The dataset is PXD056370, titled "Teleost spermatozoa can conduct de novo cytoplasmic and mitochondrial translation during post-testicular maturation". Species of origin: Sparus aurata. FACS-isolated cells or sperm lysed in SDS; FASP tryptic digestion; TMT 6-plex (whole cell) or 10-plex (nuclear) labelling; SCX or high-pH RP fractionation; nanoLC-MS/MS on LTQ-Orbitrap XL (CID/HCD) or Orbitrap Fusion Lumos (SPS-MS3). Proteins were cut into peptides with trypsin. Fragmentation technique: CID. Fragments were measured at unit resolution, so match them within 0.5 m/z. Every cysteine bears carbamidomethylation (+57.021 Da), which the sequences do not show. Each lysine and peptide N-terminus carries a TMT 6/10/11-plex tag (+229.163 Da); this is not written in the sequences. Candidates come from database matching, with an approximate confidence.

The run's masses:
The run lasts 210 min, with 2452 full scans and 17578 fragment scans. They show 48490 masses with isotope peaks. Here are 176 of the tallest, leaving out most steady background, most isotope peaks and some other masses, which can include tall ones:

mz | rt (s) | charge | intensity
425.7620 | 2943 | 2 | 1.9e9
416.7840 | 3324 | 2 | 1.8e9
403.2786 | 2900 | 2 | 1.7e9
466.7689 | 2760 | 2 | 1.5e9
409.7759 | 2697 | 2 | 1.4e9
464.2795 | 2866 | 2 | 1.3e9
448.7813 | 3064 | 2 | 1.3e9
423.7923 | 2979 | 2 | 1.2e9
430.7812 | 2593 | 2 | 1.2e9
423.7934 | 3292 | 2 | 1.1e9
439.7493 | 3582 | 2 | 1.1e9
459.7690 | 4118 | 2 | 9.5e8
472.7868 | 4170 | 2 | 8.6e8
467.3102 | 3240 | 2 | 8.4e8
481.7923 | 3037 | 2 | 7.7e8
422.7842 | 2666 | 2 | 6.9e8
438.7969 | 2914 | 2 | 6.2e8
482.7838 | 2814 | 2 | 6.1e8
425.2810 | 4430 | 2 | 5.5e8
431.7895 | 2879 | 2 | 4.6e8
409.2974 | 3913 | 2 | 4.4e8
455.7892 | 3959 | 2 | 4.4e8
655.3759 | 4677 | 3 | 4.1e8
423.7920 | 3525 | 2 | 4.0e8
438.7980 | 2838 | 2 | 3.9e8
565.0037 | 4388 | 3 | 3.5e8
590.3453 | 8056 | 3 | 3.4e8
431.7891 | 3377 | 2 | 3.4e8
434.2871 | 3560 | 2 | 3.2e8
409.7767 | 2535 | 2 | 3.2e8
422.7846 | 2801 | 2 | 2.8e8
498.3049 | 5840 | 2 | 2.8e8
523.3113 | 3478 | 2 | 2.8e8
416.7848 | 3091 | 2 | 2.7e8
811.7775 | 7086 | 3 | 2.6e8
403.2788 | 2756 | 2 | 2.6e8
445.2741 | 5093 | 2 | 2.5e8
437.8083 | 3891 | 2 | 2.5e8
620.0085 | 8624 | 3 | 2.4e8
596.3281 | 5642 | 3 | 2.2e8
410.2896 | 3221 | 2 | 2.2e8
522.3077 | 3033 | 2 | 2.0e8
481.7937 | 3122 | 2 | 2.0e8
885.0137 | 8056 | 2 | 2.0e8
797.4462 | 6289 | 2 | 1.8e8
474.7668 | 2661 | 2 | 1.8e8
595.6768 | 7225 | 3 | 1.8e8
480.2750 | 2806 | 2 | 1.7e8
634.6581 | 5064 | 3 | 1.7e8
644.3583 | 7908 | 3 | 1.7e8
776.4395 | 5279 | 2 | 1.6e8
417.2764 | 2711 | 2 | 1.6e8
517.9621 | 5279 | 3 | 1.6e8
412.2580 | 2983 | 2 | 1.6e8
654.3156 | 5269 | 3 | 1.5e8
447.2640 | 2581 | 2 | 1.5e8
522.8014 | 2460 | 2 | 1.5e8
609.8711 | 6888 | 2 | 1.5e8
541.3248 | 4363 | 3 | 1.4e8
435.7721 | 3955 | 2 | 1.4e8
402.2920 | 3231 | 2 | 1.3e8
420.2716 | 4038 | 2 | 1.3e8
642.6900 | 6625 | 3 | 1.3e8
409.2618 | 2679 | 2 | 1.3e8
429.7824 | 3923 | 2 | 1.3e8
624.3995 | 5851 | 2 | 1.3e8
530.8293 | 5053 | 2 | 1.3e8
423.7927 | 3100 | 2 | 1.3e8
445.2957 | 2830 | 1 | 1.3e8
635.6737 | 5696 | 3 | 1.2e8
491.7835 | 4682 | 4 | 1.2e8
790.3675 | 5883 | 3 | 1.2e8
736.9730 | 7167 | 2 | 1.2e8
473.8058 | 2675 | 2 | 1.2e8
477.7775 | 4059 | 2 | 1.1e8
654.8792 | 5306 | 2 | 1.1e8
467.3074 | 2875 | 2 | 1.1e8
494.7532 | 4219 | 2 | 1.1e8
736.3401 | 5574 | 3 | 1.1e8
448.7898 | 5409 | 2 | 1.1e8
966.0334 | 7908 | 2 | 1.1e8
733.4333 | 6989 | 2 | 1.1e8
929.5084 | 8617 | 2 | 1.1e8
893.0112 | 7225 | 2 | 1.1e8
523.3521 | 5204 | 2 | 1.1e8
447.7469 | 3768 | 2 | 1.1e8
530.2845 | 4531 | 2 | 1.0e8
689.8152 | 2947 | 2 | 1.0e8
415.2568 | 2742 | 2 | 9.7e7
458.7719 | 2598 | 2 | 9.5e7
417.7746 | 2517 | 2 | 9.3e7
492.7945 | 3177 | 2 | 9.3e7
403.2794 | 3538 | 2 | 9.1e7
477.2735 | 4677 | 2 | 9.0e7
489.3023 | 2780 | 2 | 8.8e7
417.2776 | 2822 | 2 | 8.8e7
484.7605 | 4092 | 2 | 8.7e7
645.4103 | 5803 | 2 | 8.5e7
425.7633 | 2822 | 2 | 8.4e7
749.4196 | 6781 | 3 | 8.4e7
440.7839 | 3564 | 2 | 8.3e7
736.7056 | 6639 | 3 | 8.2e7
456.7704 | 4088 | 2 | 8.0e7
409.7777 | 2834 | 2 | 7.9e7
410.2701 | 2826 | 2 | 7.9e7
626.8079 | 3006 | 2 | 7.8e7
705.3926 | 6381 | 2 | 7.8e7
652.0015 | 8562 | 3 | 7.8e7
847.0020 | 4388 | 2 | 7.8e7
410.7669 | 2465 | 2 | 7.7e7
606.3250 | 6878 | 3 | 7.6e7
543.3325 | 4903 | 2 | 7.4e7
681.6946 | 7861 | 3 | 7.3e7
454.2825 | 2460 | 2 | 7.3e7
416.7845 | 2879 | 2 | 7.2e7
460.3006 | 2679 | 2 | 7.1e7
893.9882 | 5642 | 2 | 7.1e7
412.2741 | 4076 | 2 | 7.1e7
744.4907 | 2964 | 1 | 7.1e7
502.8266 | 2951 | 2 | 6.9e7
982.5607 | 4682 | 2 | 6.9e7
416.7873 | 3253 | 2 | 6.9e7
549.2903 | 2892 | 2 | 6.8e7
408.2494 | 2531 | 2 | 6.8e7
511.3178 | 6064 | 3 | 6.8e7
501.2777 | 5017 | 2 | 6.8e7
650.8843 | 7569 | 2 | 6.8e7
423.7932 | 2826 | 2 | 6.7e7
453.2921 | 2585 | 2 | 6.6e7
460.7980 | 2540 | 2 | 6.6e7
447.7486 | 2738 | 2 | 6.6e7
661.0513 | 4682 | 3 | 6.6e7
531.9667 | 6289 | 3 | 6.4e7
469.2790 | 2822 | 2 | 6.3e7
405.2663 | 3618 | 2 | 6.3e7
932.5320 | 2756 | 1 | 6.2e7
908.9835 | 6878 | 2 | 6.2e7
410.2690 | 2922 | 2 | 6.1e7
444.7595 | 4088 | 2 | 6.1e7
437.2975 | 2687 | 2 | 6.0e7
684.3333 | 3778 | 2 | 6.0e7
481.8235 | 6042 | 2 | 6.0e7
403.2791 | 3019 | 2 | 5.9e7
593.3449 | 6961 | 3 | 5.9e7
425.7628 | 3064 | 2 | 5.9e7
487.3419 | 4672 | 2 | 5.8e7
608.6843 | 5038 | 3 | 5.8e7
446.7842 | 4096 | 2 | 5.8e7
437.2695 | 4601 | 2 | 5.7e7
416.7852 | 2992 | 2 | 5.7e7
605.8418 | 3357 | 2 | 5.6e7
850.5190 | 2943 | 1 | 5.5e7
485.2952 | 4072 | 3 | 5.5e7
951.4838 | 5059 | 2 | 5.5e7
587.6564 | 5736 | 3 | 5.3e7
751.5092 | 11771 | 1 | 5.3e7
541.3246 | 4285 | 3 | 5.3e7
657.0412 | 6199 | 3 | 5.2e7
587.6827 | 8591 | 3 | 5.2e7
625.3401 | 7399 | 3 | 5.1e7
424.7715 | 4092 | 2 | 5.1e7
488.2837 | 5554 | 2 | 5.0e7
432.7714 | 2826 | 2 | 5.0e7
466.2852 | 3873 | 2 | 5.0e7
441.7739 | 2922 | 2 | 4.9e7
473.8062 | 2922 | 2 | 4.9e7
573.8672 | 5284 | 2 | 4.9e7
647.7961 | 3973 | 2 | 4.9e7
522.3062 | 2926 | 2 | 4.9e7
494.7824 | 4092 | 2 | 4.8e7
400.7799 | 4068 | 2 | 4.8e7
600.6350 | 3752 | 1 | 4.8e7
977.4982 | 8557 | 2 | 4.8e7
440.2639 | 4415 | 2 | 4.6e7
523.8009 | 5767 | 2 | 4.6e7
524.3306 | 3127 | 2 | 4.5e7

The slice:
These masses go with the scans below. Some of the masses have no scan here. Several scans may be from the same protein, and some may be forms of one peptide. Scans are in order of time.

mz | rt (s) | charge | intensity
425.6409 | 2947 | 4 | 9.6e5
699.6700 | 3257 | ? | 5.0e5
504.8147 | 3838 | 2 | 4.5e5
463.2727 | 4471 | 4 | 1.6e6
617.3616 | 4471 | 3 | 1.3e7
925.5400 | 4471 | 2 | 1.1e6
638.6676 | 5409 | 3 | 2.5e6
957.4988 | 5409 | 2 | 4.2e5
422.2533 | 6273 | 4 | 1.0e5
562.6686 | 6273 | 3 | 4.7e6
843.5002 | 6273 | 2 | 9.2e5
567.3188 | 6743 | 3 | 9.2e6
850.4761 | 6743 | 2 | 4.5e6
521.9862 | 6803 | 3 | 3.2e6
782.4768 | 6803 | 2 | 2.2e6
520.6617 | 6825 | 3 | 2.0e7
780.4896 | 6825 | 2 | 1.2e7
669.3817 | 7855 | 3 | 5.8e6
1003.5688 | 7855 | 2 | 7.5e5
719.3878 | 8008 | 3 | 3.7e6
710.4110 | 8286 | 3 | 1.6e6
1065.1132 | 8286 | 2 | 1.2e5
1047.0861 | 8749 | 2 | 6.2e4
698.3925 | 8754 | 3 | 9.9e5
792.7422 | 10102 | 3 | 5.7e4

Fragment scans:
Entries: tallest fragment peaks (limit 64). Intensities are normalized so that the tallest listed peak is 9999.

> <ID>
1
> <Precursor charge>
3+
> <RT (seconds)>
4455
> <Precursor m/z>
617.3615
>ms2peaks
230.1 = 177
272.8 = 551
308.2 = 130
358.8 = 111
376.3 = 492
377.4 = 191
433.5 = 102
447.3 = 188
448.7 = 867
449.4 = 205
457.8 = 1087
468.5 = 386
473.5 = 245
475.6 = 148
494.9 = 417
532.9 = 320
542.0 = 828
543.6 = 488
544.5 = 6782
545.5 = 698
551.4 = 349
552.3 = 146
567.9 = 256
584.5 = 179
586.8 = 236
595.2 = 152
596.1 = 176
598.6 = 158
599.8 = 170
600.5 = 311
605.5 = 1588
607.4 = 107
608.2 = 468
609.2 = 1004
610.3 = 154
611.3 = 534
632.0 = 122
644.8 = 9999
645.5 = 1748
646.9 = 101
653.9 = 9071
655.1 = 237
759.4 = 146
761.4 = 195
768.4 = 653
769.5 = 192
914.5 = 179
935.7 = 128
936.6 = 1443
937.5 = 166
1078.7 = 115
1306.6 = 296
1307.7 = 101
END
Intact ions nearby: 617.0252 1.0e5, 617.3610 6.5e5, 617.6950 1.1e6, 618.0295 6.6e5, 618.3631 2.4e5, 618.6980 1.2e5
What each peak is:
y1	376.3
y3	544.5
y3(2+)	272.8
y7(2+)	457.8
y9(2+)	542.0
b4	600.5
b6	768.4
b8	936.6
b10(2+)	567.9
b12	1306.6
b12(2+)	653.9
y7-H2O(2+)	448.7
y9-H2O(2+)	532.9
b11-H2O(2+)	609.2
b12-H2O(2+)	644.8
y3 isotope	545.5
b6 isotope	769.5
b8 isotope	937.5
b12 isotope	1307.7
ID: AEVAPAPAPTTAPAK
P(correct): 99%

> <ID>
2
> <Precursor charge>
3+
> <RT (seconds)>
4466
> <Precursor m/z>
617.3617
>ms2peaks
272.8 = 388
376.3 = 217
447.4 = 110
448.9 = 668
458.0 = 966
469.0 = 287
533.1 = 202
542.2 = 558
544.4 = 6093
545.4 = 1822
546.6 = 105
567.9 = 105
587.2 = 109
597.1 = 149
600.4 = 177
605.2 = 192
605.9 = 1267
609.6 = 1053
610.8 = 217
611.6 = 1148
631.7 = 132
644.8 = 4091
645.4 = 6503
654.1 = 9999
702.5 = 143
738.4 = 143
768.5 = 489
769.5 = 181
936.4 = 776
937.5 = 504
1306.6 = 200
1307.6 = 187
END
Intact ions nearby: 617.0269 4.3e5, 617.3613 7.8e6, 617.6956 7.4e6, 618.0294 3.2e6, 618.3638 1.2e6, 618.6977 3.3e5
The same precursor as scan 1 and at about the same time. Shared peaks include scan 1's b8, b12, b12(2+), y1, y3, y3(2+), y7(2+) and y9(2+).
What each peak is:
y1	376.3
y3	544.4
y3(2+)	272.8
y7(2+)	458.0
y9(2+)	542.2
b4	600.4
b6	768.5
b8	936.4
b8(2+)	469.0
b12	1306.6
b12(2+)	654.1
y7-H2O(2+)	448.9
y9-H2O(2+)	533.1
b11-H2O(2+)	609.6
b12-H2O(2+)	644.8
precursor-H2O(3+)	611.6
y3 isotope	545.4
b6 isotope	769.5
b8 isotope	937.5
b12 isotope	1307.6
ID: AEVAPAPAPTTAPAK
P(correct): 90%

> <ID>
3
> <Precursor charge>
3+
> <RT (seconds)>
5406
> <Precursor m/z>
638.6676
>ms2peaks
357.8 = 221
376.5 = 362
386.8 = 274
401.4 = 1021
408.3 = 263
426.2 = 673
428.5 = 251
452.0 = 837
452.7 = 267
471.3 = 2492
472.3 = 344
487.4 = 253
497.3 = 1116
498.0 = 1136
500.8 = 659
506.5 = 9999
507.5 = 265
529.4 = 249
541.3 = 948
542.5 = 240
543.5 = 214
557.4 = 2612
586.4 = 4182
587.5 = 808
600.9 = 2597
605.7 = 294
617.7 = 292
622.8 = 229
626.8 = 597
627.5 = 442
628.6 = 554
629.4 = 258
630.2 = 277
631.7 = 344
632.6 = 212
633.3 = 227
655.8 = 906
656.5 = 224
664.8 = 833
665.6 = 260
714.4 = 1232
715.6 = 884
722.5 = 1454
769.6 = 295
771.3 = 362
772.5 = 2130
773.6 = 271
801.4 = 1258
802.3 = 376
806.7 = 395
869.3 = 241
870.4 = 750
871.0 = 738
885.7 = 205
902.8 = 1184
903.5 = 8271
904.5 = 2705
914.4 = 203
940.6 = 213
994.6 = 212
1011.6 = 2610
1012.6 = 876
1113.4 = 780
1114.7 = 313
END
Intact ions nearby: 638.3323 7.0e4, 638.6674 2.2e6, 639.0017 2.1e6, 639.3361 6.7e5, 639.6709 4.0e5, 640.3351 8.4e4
What each peak is:
y4	471.3
y6	714.4
y7	801.4
y7(2+)	401.4
y9	1011.6
y9(2+)	506.5
b2	428.5
b3	529.4
b6	772.5
b7	903.5
b9(2+)	557.4
b12(2+)	722.5
y9-NH3	994.6
y9-H2O(2+)	497.3
b4 or y5	586.4
b11-H2O(2+) or y12-H2O(2+)	655.8
y12(2+) or b11(2+)	664.8
y4 isotope	472.3
b6 isotope	773.6
y7 isotope	802.3
b7 isotope	904.5
y9 isotope	1012.6
ID: VVTGEGMPLSQDPAQR
P(correct): 99%

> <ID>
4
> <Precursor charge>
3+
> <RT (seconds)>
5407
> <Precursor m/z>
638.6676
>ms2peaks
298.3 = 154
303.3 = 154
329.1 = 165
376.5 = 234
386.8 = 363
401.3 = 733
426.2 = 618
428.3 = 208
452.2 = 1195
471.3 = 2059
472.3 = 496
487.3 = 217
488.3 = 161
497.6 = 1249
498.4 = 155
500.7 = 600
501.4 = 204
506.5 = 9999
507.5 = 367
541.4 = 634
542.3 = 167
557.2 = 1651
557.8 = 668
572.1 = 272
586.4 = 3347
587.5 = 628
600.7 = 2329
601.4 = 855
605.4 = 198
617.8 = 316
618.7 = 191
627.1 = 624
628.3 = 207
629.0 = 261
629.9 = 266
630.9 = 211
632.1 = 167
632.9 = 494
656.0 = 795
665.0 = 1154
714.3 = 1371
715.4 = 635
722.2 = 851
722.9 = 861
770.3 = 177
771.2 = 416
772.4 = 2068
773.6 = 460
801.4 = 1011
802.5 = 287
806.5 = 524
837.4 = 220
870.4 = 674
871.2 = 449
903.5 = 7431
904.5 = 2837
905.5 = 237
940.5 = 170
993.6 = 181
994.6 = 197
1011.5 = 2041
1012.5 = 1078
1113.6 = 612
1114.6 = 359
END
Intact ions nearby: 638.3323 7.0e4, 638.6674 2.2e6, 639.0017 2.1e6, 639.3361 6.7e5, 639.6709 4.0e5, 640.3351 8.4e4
The same precursor as scan 3 and at about the same time. The peaks in common include that scan's b9(2+), b12(2+), y4, y6, y7, y7(2+), y9 and y9(2+).
What each peak is:
y4	471.3
y6	714.3
y7	801.4
y7(2+)	401.3
y9	1011.5
y9(2+)	506.5
b2	428.3
b6	772.4
b7	903.5
b7(2+)	452.2
b9	1113.6
b9(2+)	557.2
b12(2+)	722.2
b14(2+)	806.5
b15(2+)	870.4
a3	501.4
b4 or y5	586.4
y11(2+) or b10(2+)	600.7
b11(2+) or y12(2+)	665.0
y4 isotope	472.3
b6 isotope	773.6
y7 isotope	802.5
b7 isotope	904.5
y9 isotope	1012.5
b9 isotope	1114.6
ID: VVTGEGMPLSQDPAQR
P(correct): 99%

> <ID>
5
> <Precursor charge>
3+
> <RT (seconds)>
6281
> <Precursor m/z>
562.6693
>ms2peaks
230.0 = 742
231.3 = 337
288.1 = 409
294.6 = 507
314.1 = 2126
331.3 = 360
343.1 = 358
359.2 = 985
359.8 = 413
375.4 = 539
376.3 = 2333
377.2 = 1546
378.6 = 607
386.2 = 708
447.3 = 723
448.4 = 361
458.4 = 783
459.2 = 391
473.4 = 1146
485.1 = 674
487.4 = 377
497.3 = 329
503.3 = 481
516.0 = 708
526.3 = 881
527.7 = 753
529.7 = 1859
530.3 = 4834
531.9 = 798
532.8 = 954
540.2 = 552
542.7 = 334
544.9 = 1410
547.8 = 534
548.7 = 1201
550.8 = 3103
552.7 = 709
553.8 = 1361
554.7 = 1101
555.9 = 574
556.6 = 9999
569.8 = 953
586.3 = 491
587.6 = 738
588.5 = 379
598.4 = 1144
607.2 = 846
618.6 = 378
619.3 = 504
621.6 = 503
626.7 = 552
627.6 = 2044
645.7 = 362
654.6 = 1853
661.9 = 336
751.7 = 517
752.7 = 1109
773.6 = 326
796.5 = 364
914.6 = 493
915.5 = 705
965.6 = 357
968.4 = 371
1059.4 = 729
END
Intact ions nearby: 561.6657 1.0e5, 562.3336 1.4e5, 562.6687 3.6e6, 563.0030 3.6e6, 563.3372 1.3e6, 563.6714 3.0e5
What each peak is:
y1	376.3
y2	473.4
y3	530.3
y4	627.6
y4(2+)	314.1
y6(2+)	386.2
b3	497.3
b6	752.7
b7	915.5
b7(2+)	458.4
b11(2+)	607.2
y1-NH3	359.2
y9-H2O(2+)	550.8
b11-H2O(2+)	598.4
precursor-H2O(3+)	556.6
ID: GPIAALYGSPGPK
P(correct): 99%

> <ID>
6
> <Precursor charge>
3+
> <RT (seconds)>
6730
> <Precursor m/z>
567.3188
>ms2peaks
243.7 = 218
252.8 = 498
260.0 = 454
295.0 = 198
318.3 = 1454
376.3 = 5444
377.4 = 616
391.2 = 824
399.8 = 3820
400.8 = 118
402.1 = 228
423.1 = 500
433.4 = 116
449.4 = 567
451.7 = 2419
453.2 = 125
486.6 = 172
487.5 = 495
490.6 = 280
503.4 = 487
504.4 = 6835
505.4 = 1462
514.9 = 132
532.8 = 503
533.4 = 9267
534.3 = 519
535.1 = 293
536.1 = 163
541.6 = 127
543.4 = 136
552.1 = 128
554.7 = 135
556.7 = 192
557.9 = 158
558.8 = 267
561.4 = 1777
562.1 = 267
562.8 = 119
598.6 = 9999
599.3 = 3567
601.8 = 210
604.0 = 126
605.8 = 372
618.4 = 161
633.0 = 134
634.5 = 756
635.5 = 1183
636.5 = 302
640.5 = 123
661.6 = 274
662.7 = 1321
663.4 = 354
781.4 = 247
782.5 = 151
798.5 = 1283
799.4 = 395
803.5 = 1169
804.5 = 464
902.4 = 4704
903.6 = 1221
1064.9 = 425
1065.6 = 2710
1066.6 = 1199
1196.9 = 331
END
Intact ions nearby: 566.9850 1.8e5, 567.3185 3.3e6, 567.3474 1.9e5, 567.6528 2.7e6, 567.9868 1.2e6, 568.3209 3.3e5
What each peak is:
y1	376.3
y2	504.4
y2(2+)	252.8
y3	635.5
y3(2+)	318.3
y4	798.5
y4(2+)	399.8
y5(2+)	449.4
b5	803.5
b6	902.4
b6(2+)	451.7
b7	1065.6
b7(2+)	533.4
b8(2+)	598.6
b9(2+)	662.7
y4-NH3	781.4
precursor-H2O(3+)	561.4
y1 isotope	377.4
y2 isotope	505.4
y3 isotope	636.5
y4-NH3 isotope	782.5
y4 isotope	799.4
b5 isotope	804.5
b6 isotope	903.6
b7 isotope	1066.6
ID: VVDPYVYMQK
P(correct): 99%

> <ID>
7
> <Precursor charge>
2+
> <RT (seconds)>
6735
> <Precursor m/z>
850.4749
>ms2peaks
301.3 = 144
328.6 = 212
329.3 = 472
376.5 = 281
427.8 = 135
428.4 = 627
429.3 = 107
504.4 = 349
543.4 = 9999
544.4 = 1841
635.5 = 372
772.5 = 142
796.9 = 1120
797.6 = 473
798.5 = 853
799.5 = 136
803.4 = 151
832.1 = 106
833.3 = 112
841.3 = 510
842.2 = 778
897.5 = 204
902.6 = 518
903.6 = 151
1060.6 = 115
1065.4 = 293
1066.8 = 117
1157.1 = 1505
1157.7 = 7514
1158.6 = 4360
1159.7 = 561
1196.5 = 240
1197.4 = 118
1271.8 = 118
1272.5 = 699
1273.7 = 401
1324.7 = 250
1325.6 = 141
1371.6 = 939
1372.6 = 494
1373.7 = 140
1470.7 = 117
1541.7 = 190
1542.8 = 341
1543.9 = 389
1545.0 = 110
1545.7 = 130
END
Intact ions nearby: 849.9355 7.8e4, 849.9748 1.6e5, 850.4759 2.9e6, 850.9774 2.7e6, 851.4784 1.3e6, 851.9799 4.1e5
Same neutral mass as scan 6, in a different charge state and at about the same time. The peaks in common include scan 6's b6, y1, y2, y3 and y4.
What each peak is:
y1	376.5
y2	504.4
y3	635.5
y4	798.5
y5	897.5
y7	1157.7
y8	1272.5
y9	1371.6
b1	329.3
b2	428.4
b3	543.4
b6	902.6
b8	1196.5
b9	1324.7
b2 isotope	429.3
b3 isotope	544.4
y4 isotope	799.5
b6 isotope	903.6
y7 isotope	1158.6
b8 isotope	1197.4
y8 isotope	1273.7
b9 isotope	1325.6
y9 isotope	1372.6
ID: VVDPYVYMQK
P(correct): 99%

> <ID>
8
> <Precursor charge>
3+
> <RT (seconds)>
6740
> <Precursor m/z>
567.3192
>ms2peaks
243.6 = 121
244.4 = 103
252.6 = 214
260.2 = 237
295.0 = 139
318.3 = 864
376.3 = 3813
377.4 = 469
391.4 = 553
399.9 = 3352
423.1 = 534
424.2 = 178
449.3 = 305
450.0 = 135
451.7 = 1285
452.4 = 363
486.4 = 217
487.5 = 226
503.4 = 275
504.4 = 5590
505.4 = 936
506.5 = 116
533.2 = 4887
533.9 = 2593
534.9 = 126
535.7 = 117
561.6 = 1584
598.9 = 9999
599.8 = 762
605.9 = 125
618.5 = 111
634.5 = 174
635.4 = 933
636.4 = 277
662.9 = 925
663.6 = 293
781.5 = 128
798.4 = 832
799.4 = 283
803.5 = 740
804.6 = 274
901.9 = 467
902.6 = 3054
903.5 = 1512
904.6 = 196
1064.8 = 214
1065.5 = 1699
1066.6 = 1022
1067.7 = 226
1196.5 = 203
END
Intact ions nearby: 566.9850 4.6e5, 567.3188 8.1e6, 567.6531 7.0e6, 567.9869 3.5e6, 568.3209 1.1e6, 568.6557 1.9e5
The same neutral mass as scan 7, at another charge and at about the same time. Shared peaks include that scan's b6, y1, y2, y3 and y4.
What each peak is:
y1	376.3
y2	504.4
y3	635.4
y3(2+)	318.3
y4	798.4
y4(2+)	399.9
y5(2+)	449.3
b5	803.5
b6	902.6
b6(2+)	451.7
b7	1065.5
b7(2+)	533.2
b8(2+)	598.9
b9(2+)	662.9
y2-H2O	486.4
precursor-H2O(3+)	561.6
y1 isotope	377.4
y2 isotope	505.4
y3 isotope	636.4
y4 isotope	799.4
b5 isotope	804.6
b6 isotope	903.5
b7 isotope	1066.6
ID: VVDPYVYMQK
P(correct): 99%

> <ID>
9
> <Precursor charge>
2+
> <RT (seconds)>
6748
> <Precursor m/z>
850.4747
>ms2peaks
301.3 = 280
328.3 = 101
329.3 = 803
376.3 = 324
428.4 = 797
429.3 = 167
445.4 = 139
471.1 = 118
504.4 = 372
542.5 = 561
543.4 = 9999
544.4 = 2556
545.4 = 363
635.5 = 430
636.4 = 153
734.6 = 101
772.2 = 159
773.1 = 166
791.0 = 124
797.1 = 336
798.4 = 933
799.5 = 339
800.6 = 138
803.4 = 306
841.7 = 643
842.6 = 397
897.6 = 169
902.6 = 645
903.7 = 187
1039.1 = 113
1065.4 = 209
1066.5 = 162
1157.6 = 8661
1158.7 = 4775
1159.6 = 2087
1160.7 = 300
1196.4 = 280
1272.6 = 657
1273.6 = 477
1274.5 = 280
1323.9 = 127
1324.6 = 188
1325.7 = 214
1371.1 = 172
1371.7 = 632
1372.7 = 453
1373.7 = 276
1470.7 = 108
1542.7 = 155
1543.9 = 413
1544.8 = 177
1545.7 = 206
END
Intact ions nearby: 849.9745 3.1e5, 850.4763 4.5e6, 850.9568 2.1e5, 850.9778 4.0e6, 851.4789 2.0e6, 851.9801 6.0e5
Same neutral mass as scan 6, in a different charge state and at about the same time. The peaks in common include scan 6's b5, b6, b7, y1, y2, y3 and y4.
What each peak is:
y1	376.3
y2	504.4
y3	635.5
y4	798.4
y7	1157.6
y8	1272.6
y9	1371.7
b1	329.3
b2	428.4
b3	543.4
b5	803.4
b6	902.6
b7	1065.4
b8	1196.4
a1	301.3
precursor-H2O(2+)	841.7
b2 isotope	429.3
b3 isotope	544.4
y3 isotope	636.4
y4 isotope	799.5
b6 isotope	903.7
b7 isotope	1066.5
y7 isotope	1158.7
y8 isotope	1273.6
y9 isotope	1372.7
ID: VVDPYVYMQK
P(correct): 99%

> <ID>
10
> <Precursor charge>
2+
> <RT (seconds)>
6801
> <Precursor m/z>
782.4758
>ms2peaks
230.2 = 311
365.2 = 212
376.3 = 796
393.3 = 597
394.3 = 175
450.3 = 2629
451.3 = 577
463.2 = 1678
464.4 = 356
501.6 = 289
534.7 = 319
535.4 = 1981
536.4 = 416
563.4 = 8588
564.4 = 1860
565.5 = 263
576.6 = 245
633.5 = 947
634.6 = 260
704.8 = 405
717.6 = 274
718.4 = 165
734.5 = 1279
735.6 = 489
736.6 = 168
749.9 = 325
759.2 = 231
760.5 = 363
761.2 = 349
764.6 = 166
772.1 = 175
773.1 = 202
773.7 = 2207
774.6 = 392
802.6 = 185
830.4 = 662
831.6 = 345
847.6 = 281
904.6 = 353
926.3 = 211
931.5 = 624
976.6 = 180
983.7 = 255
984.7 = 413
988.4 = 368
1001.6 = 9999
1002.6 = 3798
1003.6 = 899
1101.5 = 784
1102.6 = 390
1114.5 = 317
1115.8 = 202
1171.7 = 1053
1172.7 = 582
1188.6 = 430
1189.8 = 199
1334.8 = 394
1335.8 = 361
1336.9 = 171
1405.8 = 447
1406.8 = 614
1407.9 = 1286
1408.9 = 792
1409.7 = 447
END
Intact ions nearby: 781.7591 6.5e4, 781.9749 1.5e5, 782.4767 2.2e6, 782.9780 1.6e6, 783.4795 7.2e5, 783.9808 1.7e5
What each peak is:
y1	376.3
y2	463.2
y3	576.6
y4	633.5
y5	734.5
y6	847.6
y7	904.6
y8	1001.6
y8(2+)	501.6
y10	1171.7
b1	393.3
b2	450.3
b3	563.4
b7	931.5
b8	988.4
b9	1101.5
b10	1188.6
y8-H2O	983.7
y8-NH3	984.7
a1	365.2
a3	535.4
precursor-H2O(2+)	773.7
b1 isotope	394.3
b2 isotope	451.3
y2 isotope	464.4
b3 isotope	564.4
y4 isotope	634.6
y5 isotope	735.6
y8 isotope	1002.6
b9 isotope	1102.6
y10 isotope	1172.7
b10 isotope	1189.8
ID: YGLPGLTGISK
P(correct): 99%

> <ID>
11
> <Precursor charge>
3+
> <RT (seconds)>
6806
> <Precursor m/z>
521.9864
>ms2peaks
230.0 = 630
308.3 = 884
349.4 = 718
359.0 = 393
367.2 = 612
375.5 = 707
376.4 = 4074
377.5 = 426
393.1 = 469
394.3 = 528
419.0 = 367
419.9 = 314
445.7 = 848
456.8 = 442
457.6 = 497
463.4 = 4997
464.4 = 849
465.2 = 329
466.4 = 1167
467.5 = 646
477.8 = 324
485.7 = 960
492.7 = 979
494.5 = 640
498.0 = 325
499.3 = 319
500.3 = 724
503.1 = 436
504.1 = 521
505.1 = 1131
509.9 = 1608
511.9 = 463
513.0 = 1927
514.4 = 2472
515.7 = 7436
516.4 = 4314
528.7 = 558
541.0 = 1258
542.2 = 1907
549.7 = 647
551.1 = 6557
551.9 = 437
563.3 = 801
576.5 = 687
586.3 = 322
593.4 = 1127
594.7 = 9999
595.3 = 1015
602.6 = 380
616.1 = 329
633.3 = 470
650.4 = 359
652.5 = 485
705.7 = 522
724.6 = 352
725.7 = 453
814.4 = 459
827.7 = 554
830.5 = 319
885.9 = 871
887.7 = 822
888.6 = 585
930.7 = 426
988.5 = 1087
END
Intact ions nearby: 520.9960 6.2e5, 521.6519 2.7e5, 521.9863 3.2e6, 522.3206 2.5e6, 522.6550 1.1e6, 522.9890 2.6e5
The same neutral mass as scan 10, at another charge and at about the same time. The peaks in common include scan 10's b1, b3, b8, y1, y2, y3 and y4.
What each peak is:
y1	376.4
y2	463.4
y3	576.5
y4	633.3
b1	393.1
b3	563.3
b7(2+)	466.4
b8	988.5
b9(2+)	551.1
b10(2+)	594.7
precursor-H2O(3+)	516.4
y1 isotope	377.5
y2 isotope	464.4
ID: YGLPGLTGISK
P(correct): 99%

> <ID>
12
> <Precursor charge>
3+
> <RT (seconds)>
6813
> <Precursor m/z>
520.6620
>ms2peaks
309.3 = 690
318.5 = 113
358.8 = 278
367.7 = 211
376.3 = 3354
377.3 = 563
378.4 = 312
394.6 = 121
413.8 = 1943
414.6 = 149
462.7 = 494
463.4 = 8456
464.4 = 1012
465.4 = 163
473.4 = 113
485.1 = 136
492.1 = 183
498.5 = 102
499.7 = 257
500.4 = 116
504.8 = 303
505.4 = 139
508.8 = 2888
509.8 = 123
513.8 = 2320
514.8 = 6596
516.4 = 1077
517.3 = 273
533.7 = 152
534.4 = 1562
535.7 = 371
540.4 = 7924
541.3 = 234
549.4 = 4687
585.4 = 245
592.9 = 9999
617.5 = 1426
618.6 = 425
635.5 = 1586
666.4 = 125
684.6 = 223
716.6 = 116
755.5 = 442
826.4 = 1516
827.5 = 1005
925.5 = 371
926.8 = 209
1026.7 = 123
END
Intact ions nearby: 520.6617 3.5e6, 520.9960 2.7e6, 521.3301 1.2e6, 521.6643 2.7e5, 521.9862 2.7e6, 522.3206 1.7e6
What each peak is:
y1	376.3
y2	463.4
y3	534.4
y4	635.5
y5(2+)	367.7
b3	585.4
b4	684.6
b5	755.5
b6	826.4
b6(2+)	413.8
b8	1026.7
b8(2+)	513.8
b9(2+)	549.4
b10(2+)	592.9
y3-H2O	516.4
y4-H2O	617.5
y5-H2O(2+)	358.8
b8-H2O(2+)	504.8
b9-H2O(2+)	540.4
precursor-H2O(3+)	514.8
y1 isotope	377.3
y2 isotope	464.4
y4-H2O isotope	618.6
b6 isotope	827.5
ID: ELIVAAVTASK
P(correct): 99%

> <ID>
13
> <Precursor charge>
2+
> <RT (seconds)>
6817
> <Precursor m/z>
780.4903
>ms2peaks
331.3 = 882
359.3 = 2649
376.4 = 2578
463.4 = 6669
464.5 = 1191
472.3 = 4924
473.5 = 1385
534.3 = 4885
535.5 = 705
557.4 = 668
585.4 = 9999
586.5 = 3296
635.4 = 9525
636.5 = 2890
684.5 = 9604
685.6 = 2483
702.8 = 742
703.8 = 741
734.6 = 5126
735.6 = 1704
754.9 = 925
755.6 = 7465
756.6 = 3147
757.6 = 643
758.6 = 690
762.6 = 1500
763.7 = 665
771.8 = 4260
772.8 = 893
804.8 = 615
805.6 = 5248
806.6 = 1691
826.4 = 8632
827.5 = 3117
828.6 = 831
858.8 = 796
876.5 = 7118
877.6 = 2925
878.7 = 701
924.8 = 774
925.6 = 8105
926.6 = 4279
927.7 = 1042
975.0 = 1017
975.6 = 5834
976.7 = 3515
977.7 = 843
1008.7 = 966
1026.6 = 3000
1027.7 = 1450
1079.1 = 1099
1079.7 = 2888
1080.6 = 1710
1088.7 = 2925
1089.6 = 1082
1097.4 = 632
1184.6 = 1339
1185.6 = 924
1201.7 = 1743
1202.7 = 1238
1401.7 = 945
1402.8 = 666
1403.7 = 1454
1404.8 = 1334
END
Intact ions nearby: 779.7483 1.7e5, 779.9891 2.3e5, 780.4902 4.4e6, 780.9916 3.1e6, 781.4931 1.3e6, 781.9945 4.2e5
The same neutral mass as scan 12, in a different charge state and at about the same time. Recurring here: scan 12's b3, b4, b5, b8, y1, y2, y3 and y4.
What each peak is:
y1	376.4
y2	463.4
y3	534.3
y4	635.4
y5	734.6
y6	805.6
y7	876.5
y8	975.6
y9	1088.7
y10	1201.7
b2	472.3
b3	585.4
b4	684.5
b5	755.6
b7	925.6
b8	1026.6
b10	1184.6
b8-H2O	1008.7
b9-H2O	1079.7
a1	331.3
a3	557.4
b1 or y1-NH3	359.3
precursor-H2O(2+)	771.8
y2 isotope	464.5
b2 isotope	473.5
y3 isotope	535.5
b3 isotope	586.5
y4 isotope	636.5
b4 isotope	685.6
y5 isotope	735.6
b5 isotope	756.6
y6 isotope	806.6
y7 isotope	877.6
b7 isotope	926.6
y8 isotope	976.7
b8 isotope	1027.7
b9-H2O isotope	1080.6
y9 isotope	1089.6
b10 isotope	1185.6
y10 isotope	1202.7
ID: ELIVAAVTASK
P(correct): 99%

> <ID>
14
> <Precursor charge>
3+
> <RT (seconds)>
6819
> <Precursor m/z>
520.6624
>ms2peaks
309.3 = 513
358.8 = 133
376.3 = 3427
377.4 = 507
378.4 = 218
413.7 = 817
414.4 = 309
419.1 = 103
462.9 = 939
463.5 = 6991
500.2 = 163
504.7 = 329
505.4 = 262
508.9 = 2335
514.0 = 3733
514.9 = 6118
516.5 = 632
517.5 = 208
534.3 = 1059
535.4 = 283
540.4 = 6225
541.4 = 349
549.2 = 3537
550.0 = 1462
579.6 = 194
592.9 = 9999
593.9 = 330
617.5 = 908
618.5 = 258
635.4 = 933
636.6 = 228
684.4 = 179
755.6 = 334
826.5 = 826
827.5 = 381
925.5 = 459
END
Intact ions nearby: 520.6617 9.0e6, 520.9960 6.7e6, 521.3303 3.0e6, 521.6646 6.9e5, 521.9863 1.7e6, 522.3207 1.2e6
Same neutral mass as scan 13, in a different charge state and at about the same time. Recurring here: scan 13's b4, b5, b7, y1, y3 and y4.
What each peak is:
y1	376.3
y3	534.3
y4	635.4
b4	684.4
b5	755.6
b6	826.5
b6(2+)	413.7
b7	925.5
b7(2+)	463.5
b8(2+)	514.0
b9(2+)	549.2
b10(2+)	592.9
y3-H2O	516.5
y4-H2O	617.5
b9-H2O(2+)	540.4
precursor-H2O(3+)	514.9
y1 isotope	377.4
y3-H2O isotope	517.5
y3 isotope	535.4
y4-H2O isotope	618.5
b6 isotope	827.5
ID: ELIVAAVTASK
P(correct): 99%

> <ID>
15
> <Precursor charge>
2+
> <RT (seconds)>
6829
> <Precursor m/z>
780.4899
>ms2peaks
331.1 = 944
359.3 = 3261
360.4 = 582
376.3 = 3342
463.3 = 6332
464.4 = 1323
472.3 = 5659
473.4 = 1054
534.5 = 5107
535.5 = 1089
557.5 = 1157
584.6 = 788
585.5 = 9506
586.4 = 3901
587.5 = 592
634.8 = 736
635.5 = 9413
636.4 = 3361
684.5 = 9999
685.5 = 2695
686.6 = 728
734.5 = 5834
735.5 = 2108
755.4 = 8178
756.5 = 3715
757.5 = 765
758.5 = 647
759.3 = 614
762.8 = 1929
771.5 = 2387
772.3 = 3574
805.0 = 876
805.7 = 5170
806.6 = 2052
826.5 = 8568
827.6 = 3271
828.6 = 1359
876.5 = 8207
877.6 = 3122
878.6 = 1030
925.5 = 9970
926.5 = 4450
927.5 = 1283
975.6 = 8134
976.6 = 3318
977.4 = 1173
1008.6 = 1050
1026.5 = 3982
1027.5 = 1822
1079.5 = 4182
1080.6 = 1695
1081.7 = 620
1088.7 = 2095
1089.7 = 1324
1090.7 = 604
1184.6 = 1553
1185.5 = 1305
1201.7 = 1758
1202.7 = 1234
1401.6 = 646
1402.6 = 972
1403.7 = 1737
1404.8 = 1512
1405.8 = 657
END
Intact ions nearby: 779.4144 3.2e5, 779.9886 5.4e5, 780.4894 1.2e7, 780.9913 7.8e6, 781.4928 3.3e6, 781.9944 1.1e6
The same neutral mass as scan 14, at another charge and at about the same time. Recurring here: that scan's b4, b5, b6, b7, y1, y3 and y4.
What each peak is:
y1	376.3
y2	463.3
y3	534.5
y4	635.5
y5	734.5
y6	805.7
y7	876.5
y8	975.6
y9	1088.7
y10	1201.7
b1	359.3
b2	472.3
b3	585.5
b4	684.5
b5	755.4
b6	826.5
b7	925.5
b8	1026.5
b10	1184.6
b8-H2O	1008.6
a1	331.1
a3	557.5
precursor-H2O(2+)	771.5
b1 isotope	360.4
y2 isotope	464.4
b2 isotope	473.4
y3 isotope	535.5
b3 isotope	586.4
y4 isotope	636.4
b4 isotope	685.5
y5 isotope	735.5
b5 isotope	756.5
y6 isotope	806.6
b6 isotope	827.6
y7 isotope	877.6
b7 isotope	926.5
y8 isotope	976.6
b8 isotope	1027.5
y9 isotope	1089.7
b10 isotope	1185.5
y10 isotope	1202.7
ID: ELIVAAVTASK
P(correct): 99%

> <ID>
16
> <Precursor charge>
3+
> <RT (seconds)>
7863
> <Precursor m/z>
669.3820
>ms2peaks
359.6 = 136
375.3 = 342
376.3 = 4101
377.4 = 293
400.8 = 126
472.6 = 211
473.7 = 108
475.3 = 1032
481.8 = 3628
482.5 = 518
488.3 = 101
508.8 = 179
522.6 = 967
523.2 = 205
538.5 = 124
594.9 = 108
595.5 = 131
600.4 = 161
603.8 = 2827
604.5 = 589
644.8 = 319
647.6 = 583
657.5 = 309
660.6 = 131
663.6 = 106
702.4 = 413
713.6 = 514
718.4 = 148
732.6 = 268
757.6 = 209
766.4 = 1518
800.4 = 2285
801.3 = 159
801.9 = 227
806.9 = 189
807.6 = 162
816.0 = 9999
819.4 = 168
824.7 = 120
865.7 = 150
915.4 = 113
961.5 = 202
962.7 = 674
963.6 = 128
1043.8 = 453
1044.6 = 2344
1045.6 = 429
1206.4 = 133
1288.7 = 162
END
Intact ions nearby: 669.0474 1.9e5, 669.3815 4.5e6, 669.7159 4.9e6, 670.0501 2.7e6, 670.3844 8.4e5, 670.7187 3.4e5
What each peak is:
y1	376.3
y2	475.3
y6	962.7
y6(2+)	481.8
y8(2+)	603.8
y9(2+)	647.6
b4	713.6
b5	800.4
b7	1044.6
b7(2+)	522.6
b10(2+)	702.4
b11(2+)	766.4
b12(2+)	816.0
b11-H2O(2+)	757.6
y1 isotope	377.4
b5 isotope	801.3
y6 isotope	963.6
b7 isotope	1045.6
ID: IEQLSPFPFDQVK
P(correct): 99%

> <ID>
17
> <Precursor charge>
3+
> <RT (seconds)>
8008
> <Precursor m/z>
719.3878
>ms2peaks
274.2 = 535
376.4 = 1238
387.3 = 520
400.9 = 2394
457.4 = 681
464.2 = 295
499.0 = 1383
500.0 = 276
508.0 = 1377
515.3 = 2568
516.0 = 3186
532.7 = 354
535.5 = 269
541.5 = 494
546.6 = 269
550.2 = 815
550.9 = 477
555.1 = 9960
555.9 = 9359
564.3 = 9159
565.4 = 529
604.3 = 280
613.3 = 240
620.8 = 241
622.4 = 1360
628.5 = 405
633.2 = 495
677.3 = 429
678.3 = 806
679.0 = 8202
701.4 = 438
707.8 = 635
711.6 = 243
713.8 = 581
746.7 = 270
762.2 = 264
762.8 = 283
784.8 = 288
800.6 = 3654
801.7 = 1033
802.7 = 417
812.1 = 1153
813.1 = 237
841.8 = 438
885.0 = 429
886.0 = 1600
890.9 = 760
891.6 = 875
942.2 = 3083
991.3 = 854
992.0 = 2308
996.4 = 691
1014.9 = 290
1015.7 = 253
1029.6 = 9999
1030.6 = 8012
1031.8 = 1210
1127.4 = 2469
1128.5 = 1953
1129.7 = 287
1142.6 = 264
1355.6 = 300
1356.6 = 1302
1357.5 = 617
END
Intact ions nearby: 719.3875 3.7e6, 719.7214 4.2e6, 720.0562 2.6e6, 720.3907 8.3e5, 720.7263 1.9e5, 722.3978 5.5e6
What each peak is:
y2	274.2
y3	387.3
y6	746.7
y9	1029.6
y9(2+)	515.3
y10	1142.6
b8(2+)	508.0
b9	1127.4
b9(2+)	564.3
b14(2+)	812.1
b16(2+)	942.2
b17(2+)	992.0
b8-H2O	996.4
b9-H2O(2+)	555.1
y9 isotope	1030.6
b9 isotope	1128.5
ID: EGDQGPNSIPADIVFIVR
P(correct): 90%

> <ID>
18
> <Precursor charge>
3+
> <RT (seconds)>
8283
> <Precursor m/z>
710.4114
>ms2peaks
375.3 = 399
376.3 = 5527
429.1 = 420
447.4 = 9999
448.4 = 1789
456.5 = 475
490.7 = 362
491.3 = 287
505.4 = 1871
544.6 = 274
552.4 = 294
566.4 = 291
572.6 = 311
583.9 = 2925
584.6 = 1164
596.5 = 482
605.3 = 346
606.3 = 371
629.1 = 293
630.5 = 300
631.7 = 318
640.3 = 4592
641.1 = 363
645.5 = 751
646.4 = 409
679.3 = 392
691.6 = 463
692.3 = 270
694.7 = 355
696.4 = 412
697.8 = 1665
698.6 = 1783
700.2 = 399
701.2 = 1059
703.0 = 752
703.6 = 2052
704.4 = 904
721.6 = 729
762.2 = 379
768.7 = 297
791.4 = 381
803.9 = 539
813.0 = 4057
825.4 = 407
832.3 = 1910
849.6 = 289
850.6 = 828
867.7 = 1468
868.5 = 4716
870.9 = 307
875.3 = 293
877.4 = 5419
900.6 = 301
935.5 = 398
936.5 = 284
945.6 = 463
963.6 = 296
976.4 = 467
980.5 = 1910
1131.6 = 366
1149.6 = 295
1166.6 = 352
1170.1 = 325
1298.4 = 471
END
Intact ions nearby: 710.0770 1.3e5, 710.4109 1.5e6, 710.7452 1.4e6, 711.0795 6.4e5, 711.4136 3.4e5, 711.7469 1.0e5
What each peak is:
y1	376.3
y2	505.4
y4	721.6
y5	850.6
y6	963.6
y7	1149.6
b2	456.5
b3	584.6
b5	768.7
b6	867.7
b8(2+)	583.9
b9(2+)	640.3
b12(2+)	813.0
b13(2+)	877.4
y4-H2O	703.6
y6-H2O	945.6
b6-H2O	849.6
b13-H2O(2+)	868.5
ID: LLQPSVIWIEDTEK
P(correct): 99%

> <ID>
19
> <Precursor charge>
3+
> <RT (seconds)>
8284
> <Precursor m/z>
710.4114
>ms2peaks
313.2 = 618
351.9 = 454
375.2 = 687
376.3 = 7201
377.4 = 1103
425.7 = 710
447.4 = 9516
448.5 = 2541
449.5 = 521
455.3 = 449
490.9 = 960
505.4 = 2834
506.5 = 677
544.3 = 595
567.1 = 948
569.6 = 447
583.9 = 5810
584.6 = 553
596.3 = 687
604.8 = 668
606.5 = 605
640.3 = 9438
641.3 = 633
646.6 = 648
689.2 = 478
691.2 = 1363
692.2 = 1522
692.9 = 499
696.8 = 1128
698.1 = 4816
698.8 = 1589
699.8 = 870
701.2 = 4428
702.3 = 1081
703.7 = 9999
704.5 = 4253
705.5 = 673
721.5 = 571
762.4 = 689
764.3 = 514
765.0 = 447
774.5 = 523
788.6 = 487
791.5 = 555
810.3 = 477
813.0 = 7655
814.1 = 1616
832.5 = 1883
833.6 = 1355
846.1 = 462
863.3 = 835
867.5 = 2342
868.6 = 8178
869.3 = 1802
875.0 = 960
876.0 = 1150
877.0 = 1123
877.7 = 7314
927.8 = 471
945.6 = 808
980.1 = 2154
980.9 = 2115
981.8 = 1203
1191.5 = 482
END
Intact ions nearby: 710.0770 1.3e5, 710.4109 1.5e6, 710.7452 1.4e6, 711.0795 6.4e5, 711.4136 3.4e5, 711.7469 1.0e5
Same precursor as scan 18 and at about the same time. Shared peaks include that scan's b6, b8(2+), b9(2+), b12(2+), b13(2+), y1, y2 and y4.
What each peak is:
y1	376.3
y2	505.4
y3	606.5
y4	721.5
y5(2+)	425.7
b6	867.5
b7(2+)	490.9
b8(2+)	583.9
b9(2+)	640.3
b11(2+)	762.4
b12(2+)	813.0
b13(2+)	877.7
y5-H2O	832.5
y6-H2O	945.6
b13-H2O(2+)	868.6
y1 isotope	377.4
y2 isotope	506.5
ID: LLQPSVIWIEDTEK
P(correct): 99%

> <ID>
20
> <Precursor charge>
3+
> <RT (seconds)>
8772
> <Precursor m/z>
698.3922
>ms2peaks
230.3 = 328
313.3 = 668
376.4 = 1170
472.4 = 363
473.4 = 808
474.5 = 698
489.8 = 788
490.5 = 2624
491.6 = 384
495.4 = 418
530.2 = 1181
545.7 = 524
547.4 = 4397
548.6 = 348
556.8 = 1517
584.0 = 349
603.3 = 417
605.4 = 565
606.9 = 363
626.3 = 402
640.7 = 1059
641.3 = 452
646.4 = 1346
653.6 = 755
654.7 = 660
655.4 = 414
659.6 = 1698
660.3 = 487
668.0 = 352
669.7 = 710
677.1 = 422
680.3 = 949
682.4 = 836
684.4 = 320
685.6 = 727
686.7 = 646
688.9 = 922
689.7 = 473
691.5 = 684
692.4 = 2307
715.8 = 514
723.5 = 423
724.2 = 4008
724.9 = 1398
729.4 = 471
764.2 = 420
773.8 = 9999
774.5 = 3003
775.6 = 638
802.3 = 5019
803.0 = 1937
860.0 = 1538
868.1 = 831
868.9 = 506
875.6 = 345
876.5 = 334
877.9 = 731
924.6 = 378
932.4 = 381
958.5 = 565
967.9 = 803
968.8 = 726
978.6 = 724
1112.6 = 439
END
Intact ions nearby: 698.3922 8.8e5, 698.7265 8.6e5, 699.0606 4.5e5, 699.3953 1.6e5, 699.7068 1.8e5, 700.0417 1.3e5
What each peak is:
y1	376.4
y2	490.5
y3	547.4
y4	646.4
b5	729.4
b7(2+)	495.4
b11(2+)	724.2
b12(2+)	773.8
b13(2+)	802.3
y2-H2O	472.4
y2-NH3	473.4
y2 isotope	491.6
ID: MLPSAFLTDLEVGNK
P(correct): 99%

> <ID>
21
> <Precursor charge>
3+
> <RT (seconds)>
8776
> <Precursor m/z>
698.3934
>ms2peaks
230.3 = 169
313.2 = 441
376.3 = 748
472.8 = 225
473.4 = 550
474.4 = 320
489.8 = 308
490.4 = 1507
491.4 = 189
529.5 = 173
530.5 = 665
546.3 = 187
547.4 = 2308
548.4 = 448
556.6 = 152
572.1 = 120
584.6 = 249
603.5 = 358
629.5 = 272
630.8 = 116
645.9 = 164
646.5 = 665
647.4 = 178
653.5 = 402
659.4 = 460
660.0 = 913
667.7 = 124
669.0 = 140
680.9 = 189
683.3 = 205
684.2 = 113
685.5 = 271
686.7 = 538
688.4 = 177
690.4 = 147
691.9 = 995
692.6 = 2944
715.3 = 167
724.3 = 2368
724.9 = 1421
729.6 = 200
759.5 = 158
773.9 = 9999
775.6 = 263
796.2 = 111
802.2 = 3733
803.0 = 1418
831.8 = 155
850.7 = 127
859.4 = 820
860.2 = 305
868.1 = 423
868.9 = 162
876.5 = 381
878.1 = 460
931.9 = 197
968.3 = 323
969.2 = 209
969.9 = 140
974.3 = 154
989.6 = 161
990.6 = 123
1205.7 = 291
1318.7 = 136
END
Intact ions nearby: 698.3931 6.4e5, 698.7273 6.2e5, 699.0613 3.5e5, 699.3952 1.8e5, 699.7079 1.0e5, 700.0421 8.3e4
The same precursor as scan 20 and at about the same time. The peaks in common include that scan's b11(2+), b12(2+), y1, y2, y3 and y4.
What each peak is:
y1	376.3
y2	490.4
y3	547.4
y4	646.5
y5	775.6
b6	876.5
b9	1205.7
b9(2+)	603.5
b10(2+)	660.0
b11(2+)	724.3
b12(2+)	773.9
b14(2+)	859.4
y2-NH3	473.4
y3-NH3	530.5
y4-NH3	629.5
b13(2+) or y13-NH3(2+)	802.2
precursor-H2O(3+)	692.6
y2 isotope	491.4
y3 isotope	548.4
y4 isotope	647.4
ID: MLPSAFLTDLEVGNK
P(correct): 99%

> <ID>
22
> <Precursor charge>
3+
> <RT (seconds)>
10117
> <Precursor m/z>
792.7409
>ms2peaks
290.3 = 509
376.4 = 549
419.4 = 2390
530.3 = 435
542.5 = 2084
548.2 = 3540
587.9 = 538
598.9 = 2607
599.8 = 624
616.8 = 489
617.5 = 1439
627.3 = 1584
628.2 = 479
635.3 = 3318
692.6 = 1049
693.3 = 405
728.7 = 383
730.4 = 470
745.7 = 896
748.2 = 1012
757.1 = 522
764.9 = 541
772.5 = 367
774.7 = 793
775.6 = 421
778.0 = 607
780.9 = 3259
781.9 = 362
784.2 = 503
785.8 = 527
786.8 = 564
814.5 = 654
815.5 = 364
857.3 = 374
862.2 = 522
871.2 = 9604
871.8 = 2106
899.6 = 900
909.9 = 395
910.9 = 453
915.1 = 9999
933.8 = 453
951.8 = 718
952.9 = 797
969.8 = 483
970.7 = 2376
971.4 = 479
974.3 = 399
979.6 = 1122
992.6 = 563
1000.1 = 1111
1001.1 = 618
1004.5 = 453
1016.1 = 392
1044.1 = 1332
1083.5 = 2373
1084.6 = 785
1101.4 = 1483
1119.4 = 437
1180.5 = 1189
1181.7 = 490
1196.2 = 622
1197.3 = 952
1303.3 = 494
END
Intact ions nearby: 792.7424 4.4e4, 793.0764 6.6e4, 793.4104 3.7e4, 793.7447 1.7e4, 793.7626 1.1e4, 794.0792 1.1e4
What each peak is:
y2	290.3
y3	419.4
y4	548.2
y5	635.3
y6	748.2
y8	992.6
y10	1180.5
b6	899.6
b7	970.7
b8(2+)	542.5
b9(2+)	598.9
b10(2+)	627.3
b14(2+)	871.2
b15(2+)	915.1
b16(2+)	979.6
b17(2+)	1044.1
b18(2+)	1101.4
ID: SLQDIIAILGMDELSEEDR
P(correct): 99%

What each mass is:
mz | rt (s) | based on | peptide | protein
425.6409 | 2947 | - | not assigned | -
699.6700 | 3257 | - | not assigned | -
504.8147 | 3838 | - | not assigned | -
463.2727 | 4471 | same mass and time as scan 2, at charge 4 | AEVAPAPAPTTAPAK | Histone H1 (A0A671VCQ7)
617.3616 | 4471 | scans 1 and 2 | AEVAPAPAPTTAPAK | Histone H1 (A0A671VCQ7)
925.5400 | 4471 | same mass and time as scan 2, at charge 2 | AEVAPAPAPTTAPAK | Histone H1 (A0A671VCQ7)
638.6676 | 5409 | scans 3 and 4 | VVTGEGMPLSQDPAQR | DNAJB13
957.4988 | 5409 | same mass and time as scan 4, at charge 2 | VVTGEGMPLSQDPAQR | DNAJB13
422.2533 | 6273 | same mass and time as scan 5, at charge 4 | GPIAALYGSPGPK | cimap1b
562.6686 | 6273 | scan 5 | GPIAALYGSPGPK | cimap1b
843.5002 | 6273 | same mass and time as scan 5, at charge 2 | GPIAALYGSPGPK | cimap1b
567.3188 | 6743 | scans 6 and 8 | VVDPYVYMQK | cimap1b
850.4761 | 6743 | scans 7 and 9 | VVDPYVYMQK | cimap1b
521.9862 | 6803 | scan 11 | YGLPGLTGISK | cimap1b
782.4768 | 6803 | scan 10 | YGLPGLTGISK | cimap1b
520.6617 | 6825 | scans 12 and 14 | ELIVAAVTASK | Histone H1 (A0A671VCQ7)
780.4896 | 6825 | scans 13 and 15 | ELIVAAVTASK | Histone H1 (A0A671VCQ7)
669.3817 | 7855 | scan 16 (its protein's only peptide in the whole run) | IEQLSPFPFDQVK | OGDH (rests on one peptide)
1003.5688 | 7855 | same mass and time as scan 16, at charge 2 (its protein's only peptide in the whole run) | IEQLSPFPFDQVK | OGDH (rests on one peptide)
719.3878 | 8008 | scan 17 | EGDQGPNSIPADIVFIVR | DNAJB13
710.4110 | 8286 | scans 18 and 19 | LLQPSVIWIEDTEK | IQCA1
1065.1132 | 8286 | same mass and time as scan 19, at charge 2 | LLQPSVIWIEDTEK | IQCA1
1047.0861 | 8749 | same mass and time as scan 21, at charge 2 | MLPSAFLTDLEVGNK | IQCA1
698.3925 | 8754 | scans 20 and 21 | MLPSAFLTDLEVGNK | IQCA1
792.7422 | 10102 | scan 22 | SLQDIIAILGMDELSEEDR | ATP5F1B

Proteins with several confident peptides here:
- Scans 1, 2, 12, 13, 14 and 15: 2 peptides of Histone H1 (A0A671VCQ7). These scans cover residues 2-16 and 34-44 of its 191 residues.
- Scans 3, 4 and 17: 2 peptides of DnaJ homolog subfamily B member 13 (DNAJB13, A0A671X4B6). These scans cover residues 196-213 and 269-284 of its 313 residues.
- Scans 5, 6, 7, 8, 9, 10 and 11: 3 peptides of Tripartite motif containing 35-30 (cimap1b, A0A671YE86). These scans cover residues 18-41 and 189-198 of its 257 residues.
- Scans 18, 19, 20 and 21: 2 peptides of Zgc:153738 (IQCA1, A0A671YWD1). These scans cover residues 362-376 and 570-583 of its 772 residues.